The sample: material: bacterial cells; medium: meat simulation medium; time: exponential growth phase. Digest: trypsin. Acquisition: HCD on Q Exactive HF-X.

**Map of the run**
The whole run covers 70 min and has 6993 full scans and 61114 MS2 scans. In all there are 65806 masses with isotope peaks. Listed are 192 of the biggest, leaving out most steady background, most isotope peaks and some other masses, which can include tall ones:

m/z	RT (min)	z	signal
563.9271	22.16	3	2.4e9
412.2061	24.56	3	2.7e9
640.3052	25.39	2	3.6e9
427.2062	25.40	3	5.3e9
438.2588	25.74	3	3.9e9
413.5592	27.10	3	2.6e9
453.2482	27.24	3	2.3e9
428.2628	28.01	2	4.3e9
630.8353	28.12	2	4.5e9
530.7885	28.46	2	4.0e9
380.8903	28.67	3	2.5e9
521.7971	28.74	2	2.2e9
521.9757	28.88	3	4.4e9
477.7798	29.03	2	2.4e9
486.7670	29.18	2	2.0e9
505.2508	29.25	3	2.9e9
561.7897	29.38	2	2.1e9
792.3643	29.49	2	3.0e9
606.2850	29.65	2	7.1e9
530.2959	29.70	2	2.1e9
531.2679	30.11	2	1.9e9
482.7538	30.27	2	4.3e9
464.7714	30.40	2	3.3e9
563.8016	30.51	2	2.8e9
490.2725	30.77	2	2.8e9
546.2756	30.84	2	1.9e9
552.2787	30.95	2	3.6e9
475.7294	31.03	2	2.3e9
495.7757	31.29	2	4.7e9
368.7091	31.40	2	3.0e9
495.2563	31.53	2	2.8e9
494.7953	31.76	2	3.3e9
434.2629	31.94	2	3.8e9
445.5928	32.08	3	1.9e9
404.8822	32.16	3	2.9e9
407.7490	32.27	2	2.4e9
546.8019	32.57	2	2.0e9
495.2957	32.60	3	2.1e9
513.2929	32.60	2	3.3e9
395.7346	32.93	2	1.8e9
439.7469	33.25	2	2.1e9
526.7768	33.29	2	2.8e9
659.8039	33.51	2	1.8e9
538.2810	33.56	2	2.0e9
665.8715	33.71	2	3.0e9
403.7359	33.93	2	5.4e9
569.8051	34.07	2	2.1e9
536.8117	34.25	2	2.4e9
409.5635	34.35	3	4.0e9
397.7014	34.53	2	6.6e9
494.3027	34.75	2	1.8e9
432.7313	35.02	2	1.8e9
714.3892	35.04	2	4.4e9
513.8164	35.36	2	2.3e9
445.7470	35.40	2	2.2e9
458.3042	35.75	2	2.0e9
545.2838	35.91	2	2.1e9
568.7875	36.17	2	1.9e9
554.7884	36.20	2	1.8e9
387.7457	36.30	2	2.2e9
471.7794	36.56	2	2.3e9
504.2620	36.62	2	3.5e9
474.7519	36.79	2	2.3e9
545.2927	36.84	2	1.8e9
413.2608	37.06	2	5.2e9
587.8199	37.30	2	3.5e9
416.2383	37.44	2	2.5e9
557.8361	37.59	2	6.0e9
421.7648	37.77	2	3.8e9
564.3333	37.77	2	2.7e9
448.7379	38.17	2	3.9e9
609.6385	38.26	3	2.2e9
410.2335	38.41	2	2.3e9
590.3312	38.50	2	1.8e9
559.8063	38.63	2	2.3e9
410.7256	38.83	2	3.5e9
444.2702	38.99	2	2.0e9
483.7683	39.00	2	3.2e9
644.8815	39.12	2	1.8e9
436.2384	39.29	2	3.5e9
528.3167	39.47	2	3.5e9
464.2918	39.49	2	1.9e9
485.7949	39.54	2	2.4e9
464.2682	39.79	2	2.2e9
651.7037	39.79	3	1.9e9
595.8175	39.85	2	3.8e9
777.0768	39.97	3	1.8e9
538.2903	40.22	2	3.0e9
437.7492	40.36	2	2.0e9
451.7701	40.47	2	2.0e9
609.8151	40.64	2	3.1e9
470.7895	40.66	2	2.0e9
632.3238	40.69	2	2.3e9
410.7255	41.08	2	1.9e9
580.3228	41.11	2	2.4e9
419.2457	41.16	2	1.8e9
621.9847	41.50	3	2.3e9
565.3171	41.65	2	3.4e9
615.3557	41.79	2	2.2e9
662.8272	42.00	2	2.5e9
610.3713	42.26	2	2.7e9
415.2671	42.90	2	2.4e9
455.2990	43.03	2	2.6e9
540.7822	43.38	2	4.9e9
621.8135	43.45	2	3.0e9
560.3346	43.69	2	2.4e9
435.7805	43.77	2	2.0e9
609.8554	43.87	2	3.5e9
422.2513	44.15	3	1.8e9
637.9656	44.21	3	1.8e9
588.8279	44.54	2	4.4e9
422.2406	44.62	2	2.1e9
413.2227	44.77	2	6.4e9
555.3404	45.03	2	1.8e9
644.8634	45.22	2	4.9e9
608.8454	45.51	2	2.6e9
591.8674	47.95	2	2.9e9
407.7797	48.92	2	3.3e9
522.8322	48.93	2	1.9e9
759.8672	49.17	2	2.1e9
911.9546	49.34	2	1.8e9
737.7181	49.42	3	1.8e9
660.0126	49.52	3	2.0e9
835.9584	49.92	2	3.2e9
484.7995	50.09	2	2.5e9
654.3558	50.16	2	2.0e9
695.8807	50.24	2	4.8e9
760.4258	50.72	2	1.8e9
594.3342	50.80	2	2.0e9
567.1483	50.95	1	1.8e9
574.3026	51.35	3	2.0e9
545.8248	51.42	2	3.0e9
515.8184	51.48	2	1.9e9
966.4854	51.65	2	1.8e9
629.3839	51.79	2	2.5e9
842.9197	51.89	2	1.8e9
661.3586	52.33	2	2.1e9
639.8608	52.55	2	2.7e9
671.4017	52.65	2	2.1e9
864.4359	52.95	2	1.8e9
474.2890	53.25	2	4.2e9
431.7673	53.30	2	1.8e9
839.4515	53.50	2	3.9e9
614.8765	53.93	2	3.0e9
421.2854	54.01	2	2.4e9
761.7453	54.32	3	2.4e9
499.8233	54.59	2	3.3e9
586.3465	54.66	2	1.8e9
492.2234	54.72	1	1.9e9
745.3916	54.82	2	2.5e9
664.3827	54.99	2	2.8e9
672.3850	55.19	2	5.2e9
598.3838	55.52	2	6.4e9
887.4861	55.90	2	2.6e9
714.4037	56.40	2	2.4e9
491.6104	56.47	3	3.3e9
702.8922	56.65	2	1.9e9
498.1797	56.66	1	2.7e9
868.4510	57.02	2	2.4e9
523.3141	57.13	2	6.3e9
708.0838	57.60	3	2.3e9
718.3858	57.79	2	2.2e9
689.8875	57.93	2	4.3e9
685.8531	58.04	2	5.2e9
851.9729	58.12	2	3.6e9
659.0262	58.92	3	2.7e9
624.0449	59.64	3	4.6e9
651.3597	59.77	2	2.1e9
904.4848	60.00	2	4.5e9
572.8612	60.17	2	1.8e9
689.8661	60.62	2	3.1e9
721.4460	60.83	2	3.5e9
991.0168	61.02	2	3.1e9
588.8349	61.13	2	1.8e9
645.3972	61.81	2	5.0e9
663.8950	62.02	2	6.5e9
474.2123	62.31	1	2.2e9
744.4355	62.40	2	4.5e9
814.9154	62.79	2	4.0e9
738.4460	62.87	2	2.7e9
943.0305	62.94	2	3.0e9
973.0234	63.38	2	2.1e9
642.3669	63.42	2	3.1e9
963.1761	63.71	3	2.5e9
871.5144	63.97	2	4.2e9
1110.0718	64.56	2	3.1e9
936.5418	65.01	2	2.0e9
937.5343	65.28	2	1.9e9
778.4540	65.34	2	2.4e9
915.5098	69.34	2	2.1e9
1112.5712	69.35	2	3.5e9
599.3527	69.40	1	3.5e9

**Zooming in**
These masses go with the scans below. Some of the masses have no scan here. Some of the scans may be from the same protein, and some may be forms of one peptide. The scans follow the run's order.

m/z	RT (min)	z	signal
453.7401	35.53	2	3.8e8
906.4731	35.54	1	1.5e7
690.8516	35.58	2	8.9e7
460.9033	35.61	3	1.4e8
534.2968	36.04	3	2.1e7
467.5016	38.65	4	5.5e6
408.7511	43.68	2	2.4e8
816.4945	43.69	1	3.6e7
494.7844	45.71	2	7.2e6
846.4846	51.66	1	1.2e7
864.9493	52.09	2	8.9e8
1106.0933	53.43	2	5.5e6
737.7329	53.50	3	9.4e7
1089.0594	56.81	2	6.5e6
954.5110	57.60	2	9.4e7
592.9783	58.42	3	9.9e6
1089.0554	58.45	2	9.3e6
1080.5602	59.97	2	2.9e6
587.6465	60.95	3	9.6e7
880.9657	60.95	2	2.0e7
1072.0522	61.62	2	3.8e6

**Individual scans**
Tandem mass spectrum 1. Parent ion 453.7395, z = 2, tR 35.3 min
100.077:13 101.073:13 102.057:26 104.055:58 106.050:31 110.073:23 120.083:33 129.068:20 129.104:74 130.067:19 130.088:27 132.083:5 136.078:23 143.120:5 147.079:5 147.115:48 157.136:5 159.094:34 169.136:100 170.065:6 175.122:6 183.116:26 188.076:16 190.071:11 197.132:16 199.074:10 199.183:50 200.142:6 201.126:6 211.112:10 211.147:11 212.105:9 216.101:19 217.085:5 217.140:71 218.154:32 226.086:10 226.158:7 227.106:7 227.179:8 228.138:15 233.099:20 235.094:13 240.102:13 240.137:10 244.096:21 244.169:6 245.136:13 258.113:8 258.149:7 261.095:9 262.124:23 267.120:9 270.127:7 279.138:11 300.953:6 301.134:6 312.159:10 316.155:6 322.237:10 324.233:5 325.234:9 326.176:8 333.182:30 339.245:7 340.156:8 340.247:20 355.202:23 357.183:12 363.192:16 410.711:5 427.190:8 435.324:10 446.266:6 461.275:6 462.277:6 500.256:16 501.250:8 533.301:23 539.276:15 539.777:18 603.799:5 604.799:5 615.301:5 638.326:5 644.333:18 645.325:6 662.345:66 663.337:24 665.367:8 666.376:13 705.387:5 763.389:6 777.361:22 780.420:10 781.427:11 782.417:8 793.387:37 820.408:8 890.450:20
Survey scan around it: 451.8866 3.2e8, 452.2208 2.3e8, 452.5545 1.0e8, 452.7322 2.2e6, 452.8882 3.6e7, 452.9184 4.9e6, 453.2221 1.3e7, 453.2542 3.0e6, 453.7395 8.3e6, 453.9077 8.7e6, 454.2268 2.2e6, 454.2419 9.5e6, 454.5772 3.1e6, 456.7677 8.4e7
Suggested sequence: LMESLDAK
Estimated probability: 0.99
Protein: DNA-directed RNA polymerase subunit beta' (rpoC, A0A2R7ZTM7)
Ions assigned:
147.115: y1 +K
218.154: y2 +A
333.182: y3 +D
446.266: y4 +L
533.301: y5 +S
662.345: y6 +E
793.387: y7 +M
245.136: b2 +LM
129.104: y1-H2O
130.088: y1-NH3
200.142: y2-H2O
201.126: y2-NH3
316.155: y3-NH3
258.149: y5-H2O²⁺
644.333: y6-H2O
645.325: y6-NH3
217.140: a2
102.057: Imm-E
104.055: Imm-M
Further peaks fit a co-eluting peptide: ILNELNYHSEK [z=3] - b2 227.179, y3 363.192, y4 500.256, y6 777.361, y7 890.450

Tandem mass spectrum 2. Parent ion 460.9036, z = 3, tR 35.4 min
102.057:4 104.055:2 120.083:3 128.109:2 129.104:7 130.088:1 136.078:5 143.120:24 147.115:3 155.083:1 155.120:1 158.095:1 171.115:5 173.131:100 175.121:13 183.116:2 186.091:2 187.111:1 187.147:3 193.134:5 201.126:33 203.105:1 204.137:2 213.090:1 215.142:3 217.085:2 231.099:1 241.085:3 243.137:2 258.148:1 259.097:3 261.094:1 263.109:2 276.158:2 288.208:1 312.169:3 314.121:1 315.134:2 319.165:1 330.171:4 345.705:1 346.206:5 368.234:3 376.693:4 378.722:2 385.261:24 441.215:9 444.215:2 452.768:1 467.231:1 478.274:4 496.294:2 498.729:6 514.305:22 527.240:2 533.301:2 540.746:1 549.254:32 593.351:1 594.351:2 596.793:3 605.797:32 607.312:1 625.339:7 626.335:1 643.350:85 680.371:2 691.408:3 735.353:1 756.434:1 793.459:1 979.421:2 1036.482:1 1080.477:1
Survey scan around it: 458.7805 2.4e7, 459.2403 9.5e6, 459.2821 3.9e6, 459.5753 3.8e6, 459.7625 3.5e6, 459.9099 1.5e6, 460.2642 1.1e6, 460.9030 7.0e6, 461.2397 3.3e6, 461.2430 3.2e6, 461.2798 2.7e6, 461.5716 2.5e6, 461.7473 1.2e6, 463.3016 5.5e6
Suggested sequence: GLITDEERYER
Estimated probability: 0.99
Protein: DNA-directed RNA polymerase subunit beta' (rpoC, A0A2R7ZTM7)
Ions assigned:
175.121: y1 +R
467.231: y3 +YE
312.169: y4²⁺ +R
376.693: y5²⁺ +E
441.215: y6²⁺ +E
498.729: y7²⁺ +D
549.254: y8²⁺ +T
605.797: y9²⁺ +I
171.115: b2 +GL
158.095: y1-NH3
735.353: y5-NH3
979.421: y7-NH3
1080.477: y8-NH3
540.746: y8-NH3²⁺
596.793: y9-H2O²⁺
143.120: a2
330.171: ITD internal
102.057: Imm-E
136.078: Imm-Y

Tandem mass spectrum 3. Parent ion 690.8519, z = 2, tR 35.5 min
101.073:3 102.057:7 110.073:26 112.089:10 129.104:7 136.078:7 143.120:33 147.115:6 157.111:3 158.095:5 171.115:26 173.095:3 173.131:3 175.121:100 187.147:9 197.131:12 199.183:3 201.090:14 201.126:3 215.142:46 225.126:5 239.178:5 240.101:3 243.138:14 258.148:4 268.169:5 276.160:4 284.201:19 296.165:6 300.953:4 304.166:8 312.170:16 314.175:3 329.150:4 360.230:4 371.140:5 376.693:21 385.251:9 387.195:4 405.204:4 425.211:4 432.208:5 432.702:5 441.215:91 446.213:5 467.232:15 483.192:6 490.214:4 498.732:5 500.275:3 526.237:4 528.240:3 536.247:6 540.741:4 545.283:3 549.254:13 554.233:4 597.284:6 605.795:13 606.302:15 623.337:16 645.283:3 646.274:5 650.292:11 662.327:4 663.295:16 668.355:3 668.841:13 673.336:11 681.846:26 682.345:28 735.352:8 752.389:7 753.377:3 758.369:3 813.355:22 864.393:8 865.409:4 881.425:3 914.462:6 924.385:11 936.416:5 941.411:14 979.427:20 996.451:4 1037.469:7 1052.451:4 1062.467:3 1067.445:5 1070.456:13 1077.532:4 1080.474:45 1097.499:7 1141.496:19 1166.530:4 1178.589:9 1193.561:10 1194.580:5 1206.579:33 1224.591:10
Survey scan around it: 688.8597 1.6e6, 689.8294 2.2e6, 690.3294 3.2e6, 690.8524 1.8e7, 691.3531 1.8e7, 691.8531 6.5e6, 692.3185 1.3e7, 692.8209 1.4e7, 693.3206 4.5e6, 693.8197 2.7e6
Same neutral mass as scan 2, at another charge and at about the same time. Recurring here: that scan's b2, y1, y3, y5²⁺, y6²⁺, y7²⁺, y8²⁺ and y9²⁺.
Suggested sequence: GLITDEERYER
Estimated probability: 0.99
Protein: DNA-directed RNA polymerase subunit beta' (rpoC, A0A2R7ZTM7)
Ions assigned:
175.121: y1 +R
304.166: y2 +E
467.232: y3 +Y
623.337: y4 +R
752.389: y5 +E
376.693: y5²⁺
881.425: y6 +E
441.215: y6²⁺
996.451: y7 +D
498.732: y7²⁺
1097.499: y8 +T
549.254: y8²⁺
605.795: y9²⁺ +I
171.115: b2 +GL
284.201: b3 +I
385.251: b4 +T
500.275: b5 +D
758.369: b7 +EE
914.462: b8 +R
1077.532: b9 +Y
1206.579: b10 +E
157.111: y1-H2O
158.095: y1-NH3
606.302: y4-NH3
735.352: y5-NH3
864.393: y6-NH3
432.208: y6-H2O²⁺
432.702: y6-NH3²⁺
979.427: y7-NH3
490.214: y7-NH3²⁺
1080.474: y8-NH3
540.741: y8-NH3²⁺
1193.561: y9-NH3
597.284: y9-NH3²⁺
143.120: a2
1178.589: a10
681.846: prec-H2O²⁺
682.345: prec-NH3²⁺
187.147: IT-CO internal
197.131: IT-H2O internal
215.142: IT internal
102.057: Imm-E
112.089: Imm-R-NH3
136.078: Imm-Y

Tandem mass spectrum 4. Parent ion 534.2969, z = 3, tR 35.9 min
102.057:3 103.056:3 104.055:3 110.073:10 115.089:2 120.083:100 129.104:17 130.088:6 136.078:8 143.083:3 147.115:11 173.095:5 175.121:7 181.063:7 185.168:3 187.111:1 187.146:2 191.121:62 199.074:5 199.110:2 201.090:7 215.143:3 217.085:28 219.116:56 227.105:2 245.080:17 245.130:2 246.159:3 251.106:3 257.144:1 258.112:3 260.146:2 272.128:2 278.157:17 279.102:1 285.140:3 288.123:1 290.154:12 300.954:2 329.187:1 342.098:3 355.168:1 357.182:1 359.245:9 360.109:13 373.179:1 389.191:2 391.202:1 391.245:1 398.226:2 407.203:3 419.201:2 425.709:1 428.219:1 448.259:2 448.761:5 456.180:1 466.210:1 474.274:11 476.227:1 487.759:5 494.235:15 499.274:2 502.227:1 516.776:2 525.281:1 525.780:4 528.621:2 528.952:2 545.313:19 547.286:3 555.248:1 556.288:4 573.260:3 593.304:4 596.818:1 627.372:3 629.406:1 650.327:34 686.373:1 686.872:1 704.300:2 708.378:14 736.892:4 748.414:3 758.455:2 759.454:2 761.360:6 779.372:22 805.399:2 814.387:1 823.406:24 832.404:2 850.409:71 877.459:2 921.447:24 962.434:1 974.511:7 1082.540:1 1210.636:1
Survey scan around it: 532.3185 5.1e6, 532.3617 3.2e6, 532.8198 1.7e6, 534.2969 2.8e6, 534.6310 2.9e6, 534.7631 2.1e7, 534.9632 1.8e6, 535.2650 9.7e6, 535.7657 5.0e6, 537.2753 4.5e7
Suggested sequence: KTIFHPENGSVIMK
Estimated probability: 0.99
Protein: DNA-directed RNA polymerase subunit beta' (rpoC, A0A2R7ZTM7)
Ions assigned:
147.115: y1 +K
278.157: y2 +M
391.245: y3 +I
748.414: y7
877.459: y8 +E
974.511: y9 +P
487.759: y9²⁺
686.373: y12²⁺ +IFH
736.892: y13²⁺ +T
627.372: b5
556.288: b10²⁺
1210.636: b11 +V
129.104: y1-H2O
130.088: y1-NH3
260.146: y2-H2O
547.286: b10-H2O²⁺
596.818: b11-H2O²⁺
528.621: prec-NH3³⁺
398.226: IFH internal
499.274: TIFH internal
102.057: Imm-E
104.055: Imm-M
110.073: Imm-H
120.083: Imm-F
528.952: prec-NH3³⁺ iso1
686.872: y12²⁺ iso1
Further peaks fit a co-eluting peptide: FAAEGVSEMK [z=2] - b2 219.116, b3 290.154, y3 407.203, b4 419.201, y4 494.235, y5 593.304, y6 650.327, y7 779.372, y8 850.409, y9 921.447

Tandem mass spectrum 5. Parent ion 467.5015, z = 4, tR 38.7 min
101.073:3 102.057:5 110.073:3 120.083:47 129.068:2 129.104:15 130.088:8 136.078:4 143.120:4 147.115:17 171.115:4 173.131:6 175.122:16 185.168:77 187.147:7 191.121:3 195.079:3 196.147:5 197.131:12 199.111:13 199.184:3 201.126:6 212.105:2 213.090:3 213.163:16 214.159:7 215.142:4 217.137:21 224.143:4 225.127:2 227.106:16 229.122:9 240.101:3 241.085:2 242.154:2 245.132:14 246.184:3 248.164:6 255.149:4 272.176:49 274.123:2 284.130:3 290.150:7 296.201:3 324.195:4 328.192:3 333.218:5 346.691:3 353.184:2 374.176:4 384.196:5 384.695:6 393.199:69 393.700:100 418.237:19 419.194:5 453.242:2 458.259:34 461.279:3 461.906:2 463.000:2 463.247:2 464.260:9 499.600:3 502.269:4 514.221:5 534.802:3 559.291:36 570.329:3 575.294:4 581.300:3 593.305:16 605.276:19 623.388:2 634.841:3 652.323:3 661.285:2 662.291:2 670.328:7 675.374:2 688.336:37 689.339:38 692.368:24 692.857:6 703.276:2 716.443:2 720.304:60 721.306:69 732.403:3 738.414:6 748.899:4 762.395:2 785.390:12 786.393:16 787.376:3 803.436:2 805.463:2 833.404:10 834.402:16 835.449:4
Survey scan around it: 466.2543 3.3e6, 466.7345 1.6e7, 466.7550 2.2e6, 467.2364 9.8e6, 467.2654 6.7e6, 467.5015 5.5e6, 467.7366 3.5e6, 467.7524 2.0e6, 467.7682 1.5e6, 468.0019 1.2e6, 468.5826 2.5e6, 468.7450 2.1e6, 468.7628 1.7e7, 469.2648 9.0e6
Suggested sequence: QEILDEAHKQVDNVTK
Estimated probability: 0.99
Protein: DNA-directed RNA polymerase subunit beta' (rpoC, A0A2R7ZTM7)
Ions assigned:
147.115: y1 +K
248.164: y2 +T
461.279: y4 +NV
675.374: y6 +VD
803.436: y7 +Q
534.802: y9²⁺ +HK
634.841: y11²⁺ +EA
461.906: y12³⁺ +D
748.899: y13²⁺ +L
499.600: y13³⁺
129.104: y1-H2O
130.088: y1-NH3
240.101: b2-H2O
241.085: b2-NH3
353.184: b3-H2O
581.300: b5-H2O
101.073: a1
463.000: prec-H2O⁴⁺
463.247: prec-NH3⁴⁺
102.057: Imm-E
110.073: Imm-H
Further peaks fit a co-eluting peptide: VIDWEDR [z=2] - y1 175.122, b2 213.163, y2 290.150, b3 328.192, y3 419.194, y4 605.276, y5 720.304

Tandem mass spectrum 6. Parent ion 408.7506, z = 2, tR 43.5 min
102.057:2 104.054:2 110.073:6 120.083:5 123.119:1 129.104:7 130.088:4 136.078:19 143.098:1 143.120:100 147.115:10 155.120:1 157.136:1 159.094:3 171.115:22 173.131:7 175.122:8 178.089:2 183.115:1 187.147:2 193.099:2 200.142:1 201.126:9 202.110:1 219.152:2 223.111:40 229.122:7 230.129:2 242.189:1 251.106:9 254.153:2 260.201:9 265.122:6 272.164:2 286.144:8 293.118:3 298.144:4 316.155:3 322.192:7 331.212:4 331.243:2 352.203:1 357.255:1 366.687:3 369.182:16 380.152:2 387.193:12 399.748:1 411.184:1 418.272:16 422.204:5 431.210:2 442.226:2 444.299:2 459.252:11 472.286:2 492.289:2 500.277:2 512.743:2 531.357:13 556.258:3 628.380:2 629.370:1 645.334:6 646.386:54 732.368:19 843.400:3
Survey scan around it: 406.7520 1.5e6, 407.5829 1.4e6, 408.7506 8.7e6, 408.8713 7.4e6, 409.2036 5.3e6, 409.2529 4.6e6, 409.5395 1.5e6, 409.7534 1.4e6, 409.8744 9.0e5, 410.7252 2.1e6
Suggested sequence: GLDISAIK
Estimated probability: 0.85
Protein: DNA-directed RNA polymerase subunit beta' (rpoC, A0A2R7ZTM7)
Ions assigned:
147.115: y1 +K
260.201: y2 +I
418.272: y4 +SA
531.357: y5 +I
646.386: y6 +D
171.115: b2 +GL
286.144: b3 +D
129.104: y1-H2O
130.088: y1-NH3
242.189: y2-H2O
201.126: y4-NH3²⁺
628.380: y6-H2O
143.120: a2
399.748: prec-H2O²⁺
229.122: LD internal
254.153: ISA-H2O internal
272.164: ISA internal
298.144: DIS-H2O internal
316.155: DIS internal
387.193: DISA internal

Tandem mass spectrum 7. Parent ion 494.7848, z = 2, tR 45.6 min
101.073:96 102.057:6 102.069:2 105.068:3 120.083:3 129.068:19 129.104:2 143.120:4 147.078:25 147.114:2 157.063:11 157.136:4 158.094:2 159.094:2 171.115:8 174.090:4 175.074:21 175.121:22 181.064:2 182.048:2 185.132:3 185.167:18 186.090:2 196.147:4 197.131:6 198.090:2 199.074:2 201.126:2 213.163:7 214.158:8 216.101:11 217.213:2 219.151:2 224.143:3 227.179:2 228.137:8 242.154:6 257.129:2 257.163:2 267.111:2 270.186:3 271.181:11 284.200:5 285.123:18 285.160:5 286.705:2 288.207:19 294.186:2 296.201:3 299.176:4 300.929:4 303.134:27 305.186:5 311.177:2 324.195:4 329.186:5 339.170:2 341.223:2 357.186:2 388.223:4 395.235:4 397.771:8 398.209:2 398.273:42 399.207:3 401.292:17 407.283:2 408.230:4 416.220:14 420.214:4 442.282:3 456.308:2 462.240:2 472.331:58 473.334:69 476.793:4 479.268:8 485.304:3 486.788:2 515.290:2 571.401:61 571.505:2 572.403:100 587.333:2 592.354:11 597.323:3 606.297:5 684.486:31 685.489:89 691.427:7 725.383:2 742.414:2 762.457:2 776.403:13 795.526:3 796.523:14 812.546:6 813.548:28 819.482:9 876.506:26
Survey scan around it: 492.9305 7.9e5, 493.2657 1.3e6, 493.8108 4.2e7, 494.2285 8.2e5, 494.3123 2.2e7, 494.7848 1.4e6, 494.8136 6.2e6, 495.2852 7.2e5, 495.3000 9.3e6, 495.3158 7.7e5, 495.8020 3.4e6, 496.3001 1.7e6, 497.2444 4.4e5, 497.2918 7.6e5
Suggested sequence: VIGIWN[+0.9840]SAK
Estimated probability: 0.65
Protein: DNA-directed RNA polymerase subunit beta' (rpoC, A0A2R7ZTM7), if the peptide is right
Ions assigned:
147.114: y1 +K
305.186: y3 +SA
420.214: y4 +N[+0.9840]
606.297: y5 +W
776.403: y7 +GI
213.163: b2 +VI
270.186: b3 +G
129.104: y1-H2O
201.126: y2-NH3
185.167: a2
159.094: Imm-W

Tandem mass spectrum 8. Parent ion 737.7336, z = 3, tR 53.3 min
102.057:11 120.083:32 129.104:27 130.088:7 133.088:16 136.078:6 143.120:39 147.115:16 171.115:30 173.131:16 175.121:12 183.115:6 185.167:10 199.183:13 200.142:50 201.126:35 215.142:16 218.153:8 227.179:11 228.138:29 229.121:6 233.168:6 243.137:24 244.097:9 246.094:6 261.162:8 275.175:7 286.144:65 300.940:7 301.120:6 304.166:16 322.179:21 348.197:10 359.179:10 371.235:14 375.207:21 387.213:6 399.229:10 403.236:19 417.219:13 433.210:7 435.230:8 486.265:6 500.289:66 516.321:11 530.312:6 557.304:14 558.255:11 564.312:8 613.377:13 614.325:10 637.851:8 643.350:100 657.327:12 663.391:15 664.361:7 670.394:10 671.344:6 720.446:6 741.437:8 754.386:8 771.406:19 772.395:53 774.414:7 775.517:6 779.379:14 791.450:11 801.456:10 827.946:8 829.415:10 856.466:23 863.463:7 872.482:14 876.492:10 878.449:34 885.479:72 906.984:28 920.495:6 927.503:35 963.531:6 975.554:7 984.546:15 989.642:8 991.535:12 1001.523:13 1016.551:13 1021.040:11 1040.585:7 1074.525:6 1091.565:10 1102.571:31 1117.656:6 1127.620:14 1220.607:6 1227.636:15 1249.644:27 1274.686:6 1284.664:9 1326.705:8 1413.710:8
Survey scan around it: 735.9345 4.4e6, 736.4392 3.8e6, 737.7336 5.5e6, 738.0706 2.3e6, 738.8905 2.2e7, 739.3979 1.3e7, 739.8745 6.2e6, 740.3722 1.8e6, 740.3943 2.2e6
Suggested sequence: GLDISAIKEGNEVIEPLEER
Estimated probability: 0.99
Protein: DNA-directed RNA polymerase subunit beta' (rpoC, A0A2R7ZTM7)
Ions assigned:
175.121: y1 +R
304.166: y2 +E
433.210: y3 +E
643.350: y5 +PL
322.179: y5²⁺
772.395: y6 +E
885.479: y7 +I
1284.664: y11
1413.710: y12 +E
771.406: y13²⁺ +K
827.946: y14²⁺ +I
863.463: y15²⁺ +A
906.984: y16²⁺ +S
963.531: y17²⁺ +I
1021.040: y18²⁺ +D
171.115: b2 +GL
286.144: b3 +D
399.229: b4 +I
486.265: b5 +S
557.304: b6 +A
670.394: b7 +I
984.546: b10 +KEG
1227.636: b12 +NE
614.325: b12²⁺
1326.705: b13 +V
754.386: y6-H2O
143.120: a2
371.235: a4
301.120: EGN internal
102.057: Imm-E
Further peaks fit a co-eluting peptide: SIFSIAGEITTHAK [z=2] - y1 147.115, b2 201.126, y2 218.153, b3 348.197, b4 435.230, y8 856.466, y9 927.503, y10 1040.585, y11 1127.620, y12 1274.686

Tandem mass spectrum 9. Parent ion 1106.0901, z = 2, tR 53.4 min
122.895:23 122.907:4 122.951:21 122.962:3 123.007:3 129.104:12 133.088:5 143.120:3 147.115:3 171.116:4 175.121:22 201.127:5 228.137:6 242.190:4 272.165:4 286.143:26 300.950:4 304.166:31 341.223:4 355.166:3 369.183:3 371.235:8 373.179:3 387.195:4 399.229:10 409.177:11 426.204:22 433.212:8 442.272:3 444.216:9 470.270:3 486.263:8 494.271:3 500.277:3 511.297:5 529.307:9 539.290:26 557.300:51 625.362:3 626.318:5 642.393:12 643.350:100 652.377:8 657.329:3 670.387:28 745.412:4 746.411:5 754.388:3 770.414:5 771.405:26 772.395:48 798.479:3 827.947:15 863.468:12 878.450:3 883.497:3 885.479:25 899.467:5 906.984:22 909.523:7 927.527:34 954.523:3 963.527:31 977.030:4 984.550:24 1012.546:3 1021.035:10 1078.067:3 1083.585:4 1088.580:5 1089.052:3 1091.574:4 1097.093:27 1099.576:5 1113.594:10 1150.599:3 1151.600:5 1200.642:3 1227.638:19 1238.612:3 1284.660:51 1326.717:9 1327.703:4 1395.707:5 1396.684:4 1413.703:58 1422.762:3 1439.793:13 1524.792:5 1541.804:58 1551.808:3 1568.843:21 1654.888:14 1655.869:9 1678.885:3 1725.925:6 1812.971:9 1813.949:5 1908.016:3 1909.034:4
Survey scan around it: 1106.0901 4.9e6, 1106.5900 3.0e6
Same neutral mass as scan 8, at another charge and at about the same time. The peaks in common include scan 8's y11, y12, y13²⁺, y14²⁺, y15²⁺, y16²⁺, y17²⁺ and y18²⁺.
Suggested sequence: GLDISAIKEGNEVIEPLEER
Estimated probability: 0.99
Protein: DNA-directed RNA polymerase subunit beta' (rpoC, A0A2R7ZTM7)
Ions assigned:
175.121: y1 +R
304.166: y2 +E
433.212: y3 +E
643.350: y5 +PL
772.395: y6 +E
885.479: y7 +I
1113.594: y9 +EV
1284.660: y11 +GN
1413.703: y12 +E
1541.804: y13 +K
771.405: y13²⁺
1654.888: y14 +I
827.947: y14²⁺
1725.925: y15 +A
863.468: y15²⁺
1812.971: y16 +S
906.984: y16²⁺
963.527: y17²⁺ +I
1021.035: y18²⁺ +D
171.116: b2 +GL
286.143: b3 +D
399.229: b4 +I
486.263: b5 +S
557.300: b6 +A
670.387: b7 +I
798.479: b8 +K
927.527: b9 +E
984.550: b10 +G
1227.638: b12 +NE
1326.717: b13 +V
1439.793: b14 +I
1568.843: b15 +E
1908.016: b18 +PLE
626.318: y5-NH3
754.388: y6-H2O
1396.684: y12-NH3
954.523: y17-H2O²⁺
539.290: b6-H2O
652.377: b7-H2O
909.523: b9-H2O
1422.762: b14-NH3
1551.808: b15-NH3
143.120: a2
371.235: a4
529.307: a6
642.393: a7
1097.093: prec-H2O²⁺
201.127: IS internal
242.190: IK internal
272.165: ISA internal
387.195: DISA internal
442.272: AIKE internal
1909.034: b18 iso1

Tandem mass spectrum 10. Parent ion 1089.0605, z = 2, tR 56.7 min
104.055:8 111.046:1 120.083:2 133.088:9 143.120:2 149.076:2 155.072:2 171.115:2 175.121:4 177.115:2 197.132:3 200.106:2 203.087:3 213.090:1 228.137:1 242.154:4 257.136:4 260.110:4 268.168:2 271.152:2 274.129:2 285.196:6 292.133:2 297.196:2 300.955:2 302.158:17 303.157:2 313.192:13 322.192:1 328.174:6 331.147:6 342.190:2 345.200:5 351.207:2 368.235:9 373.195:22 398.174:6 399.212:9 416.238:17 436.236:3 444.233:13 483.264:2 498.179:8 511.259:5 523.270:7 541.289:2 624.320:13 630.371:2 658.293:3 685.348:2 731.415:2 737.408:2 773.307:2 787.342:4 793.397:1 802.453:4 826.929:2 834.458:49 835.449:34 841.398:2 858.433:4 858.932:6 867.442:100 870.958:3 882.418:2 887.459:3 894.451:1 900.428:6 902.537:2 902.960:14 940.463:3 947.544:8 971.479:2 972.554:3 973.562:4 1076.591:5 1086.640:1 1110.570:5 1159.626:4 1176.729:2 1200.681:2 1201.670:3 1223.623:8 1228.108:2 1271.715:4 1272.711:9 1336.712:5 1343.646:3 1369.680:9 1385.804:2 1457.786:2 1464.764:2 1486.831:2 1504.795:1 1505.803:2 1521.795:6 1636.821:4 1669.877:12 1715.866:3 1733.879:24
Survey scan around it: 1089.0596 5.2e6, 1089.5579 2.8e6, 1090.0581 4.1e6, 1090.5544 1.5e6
Suggested sequence: GLMAAPN[+0.9840]GQIM[+15.9949]ELPITSNFR
Estimated probability: 0.99
Protein: DNA-directed RNA polymerase subunit beta' (rpoC, A0A2R7ZTM7)
Ions assigned:
175.121: y1 +R
322.192: y2 +F
436.236: y3 +N
523.270: y4 +S
624.320: y5 +T
737.408: y6 +I
834.458: y7 +P
947.544: y8 +L
1076.591: y9 +E
1223.623: y10 +M[+15.9949]
1336.712: y11 +I
1464.764: y12 +Q
1521.795: y13 +G
1636.821: y14 +N[+0.9840]
1733.879: y15 +P
867.442: y15²⁺
902.960: y16²⁺ +A
171.115: b2 +GL
302.158: b3 +M
373.195: b4 +A
444.233: b5 +A
541.289: b6 +P
841.398: b9 +N[+0.9840]GQ
1343.646: b13
1159.626: y10-CH4SO
1272.711: y11-CH4SO
1457.786: y13-CH4SO
1669.877: y15-CH4SO
1715.866: y15-H2O
858.433: y15-H2O²⁺
858.932: y15-NH3²⁺
870.958: y16-CH4SO²⁺
894.451: y16-NH3²⁺
143.120: a2
345.200: a4
416.238: a5
203.087: MA internal
213.090: PN[+0.9840] internal
242.154: QI internal
398.174: PN[+0.9840]GQ internal
511.259: PN[+0.9840]GQI internal
658.293: PN[+0.9840]GQIM[+15.9949] internal
104.055: Imm-M
120.083: Imm-F

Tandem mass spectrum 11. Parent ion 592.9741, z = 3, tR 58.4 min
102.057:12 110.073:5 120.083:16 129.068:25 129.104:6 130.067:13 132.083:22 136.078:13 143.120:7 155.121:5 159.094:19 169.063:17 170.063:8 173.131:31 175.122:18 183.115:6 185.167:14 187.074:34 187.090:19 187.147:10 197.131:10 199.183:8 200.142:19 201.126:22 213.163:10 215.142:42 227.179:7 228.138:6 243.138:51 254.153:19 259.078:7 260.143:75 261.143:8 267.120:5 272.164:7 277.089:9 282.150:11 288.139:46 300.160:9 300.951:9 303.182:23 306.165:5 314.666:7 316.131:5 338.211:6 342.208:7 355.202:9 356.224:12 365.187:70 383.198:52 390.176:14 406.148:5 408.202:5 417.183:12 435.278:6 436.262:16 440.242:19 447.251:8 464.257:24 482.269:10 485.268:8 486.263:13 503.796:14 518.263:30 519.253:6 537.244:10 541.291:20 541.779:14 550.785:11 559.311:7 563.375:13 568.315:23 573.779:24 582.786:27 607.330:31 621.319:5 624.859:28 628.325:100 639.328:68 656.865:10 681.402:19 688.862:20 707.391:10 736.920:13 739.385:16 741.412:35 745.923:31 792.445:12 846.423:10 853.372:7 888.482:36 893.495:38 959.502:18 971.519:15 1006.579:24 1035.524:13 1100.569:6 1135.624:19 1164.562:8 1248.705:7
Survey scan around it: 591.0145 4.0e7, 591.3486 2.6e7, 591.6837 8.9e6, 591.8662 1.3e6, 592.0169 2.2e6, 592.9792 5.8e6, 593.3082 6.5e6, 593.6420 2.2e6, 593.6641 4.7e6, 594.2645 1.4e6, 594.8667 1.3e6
Suggested sequence: EGLTVLEM[+15.9949]FISTHGAR
Estimated probability: 0.90
Protein: DNA-directed RNA polymerase subunit beta' (rpoC, A0A2R7ZTM7)
Ions assigned:
175.122: y1 +R
303.182: y3 +GA
440.242: y4 +H
541.291: y5 +T
628.325: y6 +S
314.666: y6²⁺
741.412: y7 +I
888.482: y8 +F
1035.524: y9 +M[+15.9949]
518.263: y9²⁺
1164.562: y10 +E
582.786: y10²⁺
639.328: y11²⁺ +L
688.862: y12²⁺ +V
739.385: y13²⁺ +T
187.074: b2 +EG
300.160: b3 +L
971.519: y9-CH4SO
486.263: y9-CH4SO²⁺
1100.569: y10-CH4SO
550.785: y10-CH4SO²⁺
573.779: y10-H2O²⁺
607.330: y11-CH4SO²⁺
656.865: y12-CH4SO²⁺
707.391: y13-CH4SO²⁺
169.063: b2-H2O
282.150: b3-H2O
383.198: b4-H2O
482.269: b5-H2O
102.057: a1
272.164: a3
342.208: VLE internal
390.176: LEM[+15.9949] internal
408.202: M[+15.9949]FI internal
537.244: LEM[+15.9949]F internal
110.073: Imm-H
120.083: Imm-F

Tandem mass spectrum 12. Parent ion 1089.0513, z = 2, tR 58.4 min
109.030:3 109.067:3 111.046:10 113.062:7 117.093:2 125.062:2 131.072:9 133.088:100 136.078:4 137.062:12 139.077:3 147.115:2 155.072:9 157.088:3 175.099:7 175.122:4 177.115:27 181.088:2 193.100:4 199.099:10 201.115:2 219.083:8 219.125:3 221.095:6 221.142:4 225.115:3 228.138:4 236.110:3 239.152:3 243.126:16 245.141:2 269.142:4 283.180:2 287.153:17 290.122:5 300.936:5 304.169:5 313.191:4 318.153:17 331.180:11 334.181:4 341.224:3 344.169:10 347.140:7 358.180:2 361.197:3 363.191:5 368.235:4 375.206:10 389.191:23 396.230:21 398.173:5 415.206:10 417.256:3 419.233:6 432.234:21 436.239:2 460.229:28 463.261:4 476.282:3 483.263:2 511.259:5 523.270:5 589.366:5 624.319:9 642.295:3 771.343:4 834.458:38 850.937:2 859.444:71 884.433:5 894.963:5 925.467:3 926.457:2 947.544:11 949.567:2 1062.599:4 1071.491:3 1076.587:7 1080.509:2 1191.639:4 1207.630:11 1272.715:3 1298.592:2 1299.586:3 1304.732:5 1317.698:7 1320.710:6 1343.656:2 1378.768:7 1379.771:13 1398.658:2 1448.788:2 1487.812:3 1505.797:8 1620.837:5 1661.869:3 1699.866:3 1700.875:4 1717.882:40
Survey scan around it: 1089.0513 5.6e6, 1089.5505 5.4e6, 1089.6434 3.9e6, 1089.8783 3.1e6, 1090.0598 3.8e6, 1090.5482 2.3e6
The same precursor as scan 10, but 2 min later. A modification may sit on another residue here, which would move the fragments between the two sites. Recurring here: scan 10's b13, y1, y3, y4, y5, y7, y8 and y9.
Suggested sequence: GLM[+15.9949]AAPN[+0.9840]GQIMELPITSNFR
Estimated probability: 0.99
Protein: DNA-directed RNA polymerase subunit beta' (rpoC, A0A2R7ZTM7)
Ions assigned:
175.122: y1 +R
436.239: y3 +NF
523.270: y4 +S
624.319: y5 +T
834.458: y7 +PI
947.544: y8 +L
1076.587: y9 +E
1207.630: y10 +M
1320.710: y11 +I
1448.788: y12 +Q
1505.797: y13 +G
1620.837: y14 +N[+0.9840]
1717.882: y15 +P
859.444: y15²⁺
894.963: y16²⁺ +A
318.153: b3 +GLM[+15.9949]
389.191: b4 +A
460.229: b5 +A
1343.656: b13
1699.866: y15-H2O
850.937: y15-NH3²⁺
396.230: b5-CH4SO
361.197: a4
432.234: a5
290.122: M[+15.9949]AA internal
398.173: PN[+0.9840]GQ internal
511.259: PN[+0.9840]GQI internal
1700.875: y15-H2O iso1

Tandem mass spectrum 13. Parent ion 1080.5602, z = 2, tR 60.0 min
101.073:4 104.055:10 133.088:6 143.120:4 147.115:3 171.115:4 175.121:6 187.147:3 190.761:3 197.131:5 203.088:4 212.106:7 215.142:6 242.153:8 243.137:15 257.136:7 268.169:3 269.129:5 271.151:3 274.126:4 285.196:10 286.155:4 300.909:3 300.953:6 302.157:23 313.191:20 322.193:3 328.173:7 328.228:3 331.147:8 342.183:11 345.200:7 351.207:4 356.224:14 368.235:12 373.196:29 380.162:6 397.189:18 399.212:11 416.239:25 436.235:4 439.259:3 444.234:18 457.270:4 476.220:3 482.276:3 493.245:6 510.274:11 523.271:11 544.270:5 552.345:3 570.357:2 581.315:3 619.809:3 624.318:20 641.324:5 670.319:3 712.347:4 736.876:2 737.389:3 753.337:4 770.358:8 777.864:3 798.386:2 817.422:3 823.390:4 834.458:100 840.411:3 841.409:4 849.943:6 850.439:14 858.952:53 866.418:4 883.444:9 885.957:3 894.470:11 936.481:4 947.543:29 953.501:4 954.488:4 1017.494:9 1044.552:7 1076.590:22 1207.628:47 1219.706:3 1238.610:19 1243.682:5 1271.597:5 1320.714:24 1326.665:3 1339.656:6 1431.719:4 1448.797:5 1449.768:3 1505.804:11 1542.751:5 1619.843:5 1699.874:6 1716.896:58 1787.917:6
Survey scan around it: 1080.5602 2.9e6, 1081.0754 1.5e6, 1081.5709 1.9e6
Compared with scan 12, this peptide measures about 16.98 Da lighter. Shared peaks include scan 12's y4, y5, y7, y8, y9, y10, y11 and y13. Moved by the same mass: scan 12's b13 to 1326.665.
Suggested sequence: GLMAAPNGQIMELPITSNFR
Estimated probability: 0.90
Protein: DNA-directed RNA polymerase subunit beta' (rpoC, A0A2R7ZTM7)
Ions assigned:
175.121: y1 +R
322.193: y2 +F
436.235: y3 +N
523.271: y4 +S
624.318: y5 +T
834.458: y7 +PI
947.543: y8 +L
1076.590: y9 +E
1207.628: y10 +M
1320.714: y11 +I
1505.804: y13 +GQ
1619.843: y14 +N
1716.896: y15 +P
858.952: y15²⁺
1787.917: y16 +A
894.470: y16²⁺
171.115: b2 +GL
302.157: b3 +M
373.196: b4 +A
444.234: b5 +A
712.347: b8 +PNG
840.411: b9 +Q
953.501: b10 +I
1326.665: b13 +MEL
1699.874: y15-NH3
849.943: y15-H2O²⁺
850.439: y15-NH3²⁺
885.957: y16-NH3²⁺
823.390: b9-NH3
936.481: b10-NH3
143.120: a2
345.200: a4
416.239: a5
187.147: IT-CO internal
197.131: IT-H2O internal
203.088: MA internal
212.106: PN internal
215.142: IT internal
242.153: QI internal
243.137: EL internal
269.129: PNG internal
274.126: MAA internal
397.189: PNGQ internal
510.274: PNGQI internal
101.073: Imm-Q
104.055: Imm-M

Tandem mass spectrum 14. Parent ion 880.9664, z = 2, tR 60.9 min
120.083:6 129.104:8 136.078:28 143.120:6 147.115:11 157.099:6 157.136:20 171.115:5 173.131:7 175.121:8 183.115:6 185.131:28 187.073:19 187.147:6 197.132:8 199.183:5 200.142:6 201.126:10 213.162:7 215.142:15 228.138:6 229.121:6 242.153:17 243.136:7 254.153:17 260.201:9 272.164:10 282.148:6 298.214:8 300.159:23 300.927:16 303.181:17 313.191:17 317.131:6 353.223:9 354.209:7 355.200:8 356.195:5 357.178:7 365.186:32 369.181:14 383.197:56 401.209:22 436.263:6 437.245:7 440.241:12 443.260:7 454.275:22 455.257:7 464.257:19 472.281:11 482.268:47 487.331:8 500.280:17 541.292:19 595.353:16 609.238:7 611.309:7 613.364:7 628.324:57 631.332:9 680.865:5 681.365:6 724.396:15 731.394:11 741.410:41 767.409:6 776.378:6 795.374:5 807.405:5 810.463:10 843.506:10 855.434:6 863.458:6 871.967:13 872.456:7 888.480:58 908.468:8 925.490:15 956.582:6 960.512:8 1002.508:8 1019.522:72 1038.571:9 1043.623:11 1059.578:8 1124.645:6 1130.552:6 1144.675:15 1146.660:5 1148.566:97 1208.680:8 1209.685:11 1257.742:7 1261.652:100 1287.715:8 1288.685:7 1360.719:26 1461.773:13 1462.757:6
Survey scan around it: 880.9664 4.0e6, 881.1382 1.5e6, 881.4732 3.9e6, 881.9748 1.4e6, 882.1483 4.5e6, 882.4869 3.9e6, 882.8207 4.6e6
Relative to scan 11, this peptide measures about 15.98 Da lighter. The peaks in common include that scan's b3, y1, y3, y4, y5, y6, y7 and y8. Shifted by that mass, divided by the ion's charge: that scan's y9 to 1019.522, y10 to 1148.566, y11²⁺ to 631.332, y12²⁺ to 680.865, y13²⁺ to 731.394.
Suggested sequence: EGLTVLEMFISTHGAR
Estimated probability: 0.99
Protein: DNA-directed RNA polymerase subunit beta' (rpoC, A0A2R7ZTM7)
Ions assigned:
175.121: y1 +R
303.181: y3 +GA
440.241: y4 +H
541.292: y5 +T
628.324: y6 +S
741.410: y7 +I
888.480: y8 +F
1019.522: y9 +M
1148.566: y10 +E
1261.652: y11 +L
631.332: y11²⁺
1360.719: y12 +V
680.865: y12²⁺
1461.773: y13 +T
731.394: y13²⁺
187.073: b2 +EG
300.159: b3 +L
401.209: b4 +T
500.280: b5 +V
613.364: b6 +L
1130.552: y10-H2O
282.148: b3-H2O
383.197: b4-H2O
482.268: b5-H2O
595.353: b6-H2O
724.396: b7-H2O
855.434: b8-H2O
1002.508: b9-H2O
272.164: a3
472.281: a5
871.967: prec-H2O²⁺
872.456: prec-NH3²⁺
143.120: GL-CO internal
171.115: GL internal
173.131: TV-CO internal
183.115: TV-H2O internal
187.147: LT-CO internal
197.132: LT-H2O internal
201.126: TV internal
213.162: VL internal
215.142: LT internal
243.136: LE internal
120.083: Imm-F
681.365: y12²⁺ iso1

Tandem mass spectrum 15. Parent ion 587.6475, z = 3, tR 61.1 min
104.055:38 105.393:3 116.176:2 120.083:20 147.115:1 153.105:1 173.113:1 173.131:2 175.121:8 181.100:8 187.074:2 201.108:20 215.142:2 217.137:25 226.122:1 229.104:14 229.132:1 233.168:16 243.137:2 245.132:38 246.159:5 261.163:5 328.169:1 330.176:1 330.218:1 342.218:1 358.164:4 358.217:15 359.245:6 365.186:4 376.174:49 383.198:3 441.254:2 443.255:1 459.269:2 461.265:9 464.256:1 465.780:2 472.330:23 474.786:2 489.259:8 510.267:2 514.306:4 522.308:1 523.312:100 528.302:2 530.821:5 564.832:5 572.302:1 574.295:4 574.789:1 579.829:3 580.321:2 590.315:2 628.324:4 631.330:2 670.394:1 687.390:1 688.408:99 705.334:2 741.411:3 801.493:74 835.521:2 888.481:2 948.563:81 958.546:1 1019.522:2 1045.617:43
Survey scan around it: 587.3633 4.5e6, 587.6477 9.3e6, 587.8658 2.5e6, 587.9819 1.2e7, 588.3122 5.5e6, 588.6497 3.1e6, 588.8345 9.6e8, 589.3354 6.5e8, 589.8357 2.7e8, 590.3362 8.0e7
The same neutral mass as scan 14, at another charge and at about the same time. Recurring here: that scan's b2, y1, y6, y7, y8, y9 and y11²⁺.
Suggested sequence: EGLTVLEMFISTHGAR
Estimated probability: 0.90
Protein: DNA-directed RNA polymerase subunit beta' (rpoC, A0A2R7ZTM7)
Ions assigned:
175.121: y1 +R
246.159: y2 +A
628.324: y6
741.411: y7 +I
888.481: y8 +F
1019.522: y9 +M
510.267: y9²⁺
574.789: y10²⁺ +E
631.330: y11²⁺ +L
187.074: b2 +EG
229.132: y2-NH3
383.198: b4-H2O
104.055: Imm-M
120.083: Imm-F

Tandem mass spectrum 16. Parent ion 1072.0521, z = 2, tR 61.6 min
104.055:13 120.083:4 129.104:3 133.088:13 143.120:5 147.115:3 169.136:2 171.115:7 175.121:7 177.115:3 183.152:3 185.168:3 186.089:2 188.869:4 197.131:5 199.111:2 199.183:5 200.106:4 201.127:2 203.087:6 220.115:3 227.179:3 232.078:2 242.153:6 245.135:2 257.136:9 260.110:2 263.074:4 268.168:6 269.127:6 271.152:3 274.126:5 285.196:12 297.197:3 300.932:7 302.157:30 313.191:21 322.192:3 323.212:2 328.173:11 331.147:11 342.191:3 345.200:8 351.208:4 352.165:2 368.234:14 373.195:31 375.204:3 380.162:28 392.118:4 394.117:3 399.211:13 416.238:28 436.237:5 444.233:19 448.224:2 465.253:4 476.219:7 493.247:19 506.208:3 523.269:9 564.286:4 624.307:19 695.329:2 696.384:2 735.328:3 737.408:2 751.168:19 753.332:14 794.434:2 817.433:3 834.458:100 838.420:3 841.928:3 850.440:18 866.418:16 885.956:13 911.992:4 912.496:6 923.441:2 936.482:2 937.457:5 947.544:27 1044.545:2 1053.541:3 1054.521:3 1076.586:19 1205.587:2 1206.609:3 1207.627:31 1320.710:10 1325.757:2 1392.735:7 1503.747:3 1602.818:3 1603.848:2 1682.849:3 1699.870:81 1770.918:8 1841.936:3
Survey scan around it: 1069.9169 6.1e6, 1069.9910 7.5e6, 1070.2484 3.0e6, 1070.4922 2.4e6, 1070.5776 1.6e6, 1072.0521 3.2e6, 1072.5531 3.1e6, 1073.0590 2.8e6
Relative to scan 13, this peptide measures about 17.02 Da lighter. Shared peaks include that scan's y2, y3, y4, y7, y8, y9, y10 and y11. Moved by the same mass, divided by the ion's charge: scan 13's b8 to 695.329, b10 to 936.482, y14 to 1602.818, y15 to 1699.870, y15²⁺ to 850.440.
Suggested sequence: GLMAAPN[-17.0265]GQIMELPITSNFR
Estimated probability: 0.50
Other contenders: GLMAAPNGQ[-17.0265]IMELPITSNFR (0.20)
The doubt is over which residue is modified.
Protein: DNA-directed RNA polymerase subunit beta' (rpoC, A0A2R7ZTM7), if the peptide is right
Ions assigned (best match):
175.121: y1 +R
322.192: y2 +F
436.237: y3 +N
523.269: y4 +S
737.408: y6 +IT
834.458: y7 +P
947.544: y8 +L
1076.586: y9 +E
1207.627: y10 +M
1320.710: y11 +I
1602.818: y14 +N[-17.0265]GQ
1699.870: y15 +P
850.440: y15²⁺
1770.918: y16 +A
885.956: y16²⁺
1841.936: y17 +A
171.115: b2 +GL
302.157: b3 +M
373.195: b4 +A
444.233: b5 +A
695.329: b8 +PN[-17.0265]G
936.482: b10 +QI
817.433: y7-NH3
1682.849: y15-NH3
841.928: y15-NH3²⁺
143.120: a2
345.200: a4
416.238: a5
186.089: GQ internal
203.087: MA internal
242.153: QI internal
245.135: LM internal
274.126: MAA internal
380.162: PN[-17.0265]GQ internal
493.247: PN[-17.0265]GQI internal
104.055: Imm-M
120.083: Imm-F

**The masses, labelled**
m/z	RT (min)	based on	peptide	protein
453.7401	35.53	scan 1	LMESLDAK	rpoC
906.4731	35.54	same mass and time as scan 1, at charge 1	LMESLDAK	rpoC
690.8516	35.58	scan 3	GLITDEERYER	rpoC
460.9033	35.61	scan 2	GLITDEERYER	rpoC
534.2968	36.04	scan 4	KTIFHPENGSVIMK	rpoC
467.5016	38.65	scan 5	QEILDEAHKQVDNVTK	rpoC
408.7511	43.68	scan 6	GLDISAIK	rpoC
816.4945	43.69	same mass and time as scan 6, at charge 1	GLDISAIK	rpoC
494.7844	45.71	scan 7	VIGIWN[+0.9840]SAK (uncertain)	rpoC, if the peptide is right
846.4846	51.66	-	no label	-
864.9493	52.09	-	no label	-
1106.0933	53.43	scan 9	GLDISAIKEGNEVIEPLEER	rpoC
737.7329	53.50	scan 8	GLDISAIKEGNEVIEPLEER	rpoC
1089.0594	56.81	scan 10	GLMAAPN[+0.9840]GQIM[+15.9949]ELPITSNFR	rpoC
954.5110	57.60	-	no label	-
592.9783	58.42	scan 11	EGLTVLEM[+15.9949]FISTHGAR	rpoC
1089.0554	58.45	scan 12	GLM[+15.9949]AAPN[+0.9840]GQIMELPITSNFR	rpoC
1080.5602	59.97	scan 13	GLMAAPNGQIMELPITSNFR	rpoC
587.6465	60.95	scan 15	EGLTVLEMFISTHGAR	rpoC
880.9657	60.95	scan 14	EGLTVLEMFISTHGAR	rpoC
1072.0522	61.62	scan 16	GLMAAPN[-17.0265]GQIMELPITSNFR (uncertain)	rpoC, if the peptide is right

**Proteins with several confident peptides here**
- Scans 1, 2, 3, 4, 5, 6, 8, 9, 10, 11, 12, 13, 14 and 15: 8 peptides of DNA-directed RNA polymerase subunit beta' (rpoC, A0A2R7ZTM7). These scans cover residues 670-685, 690-700, 716-723, 749-784, 823-842 and 850-863 of its 1209 residues. Scans 7 and 16 may belong here too.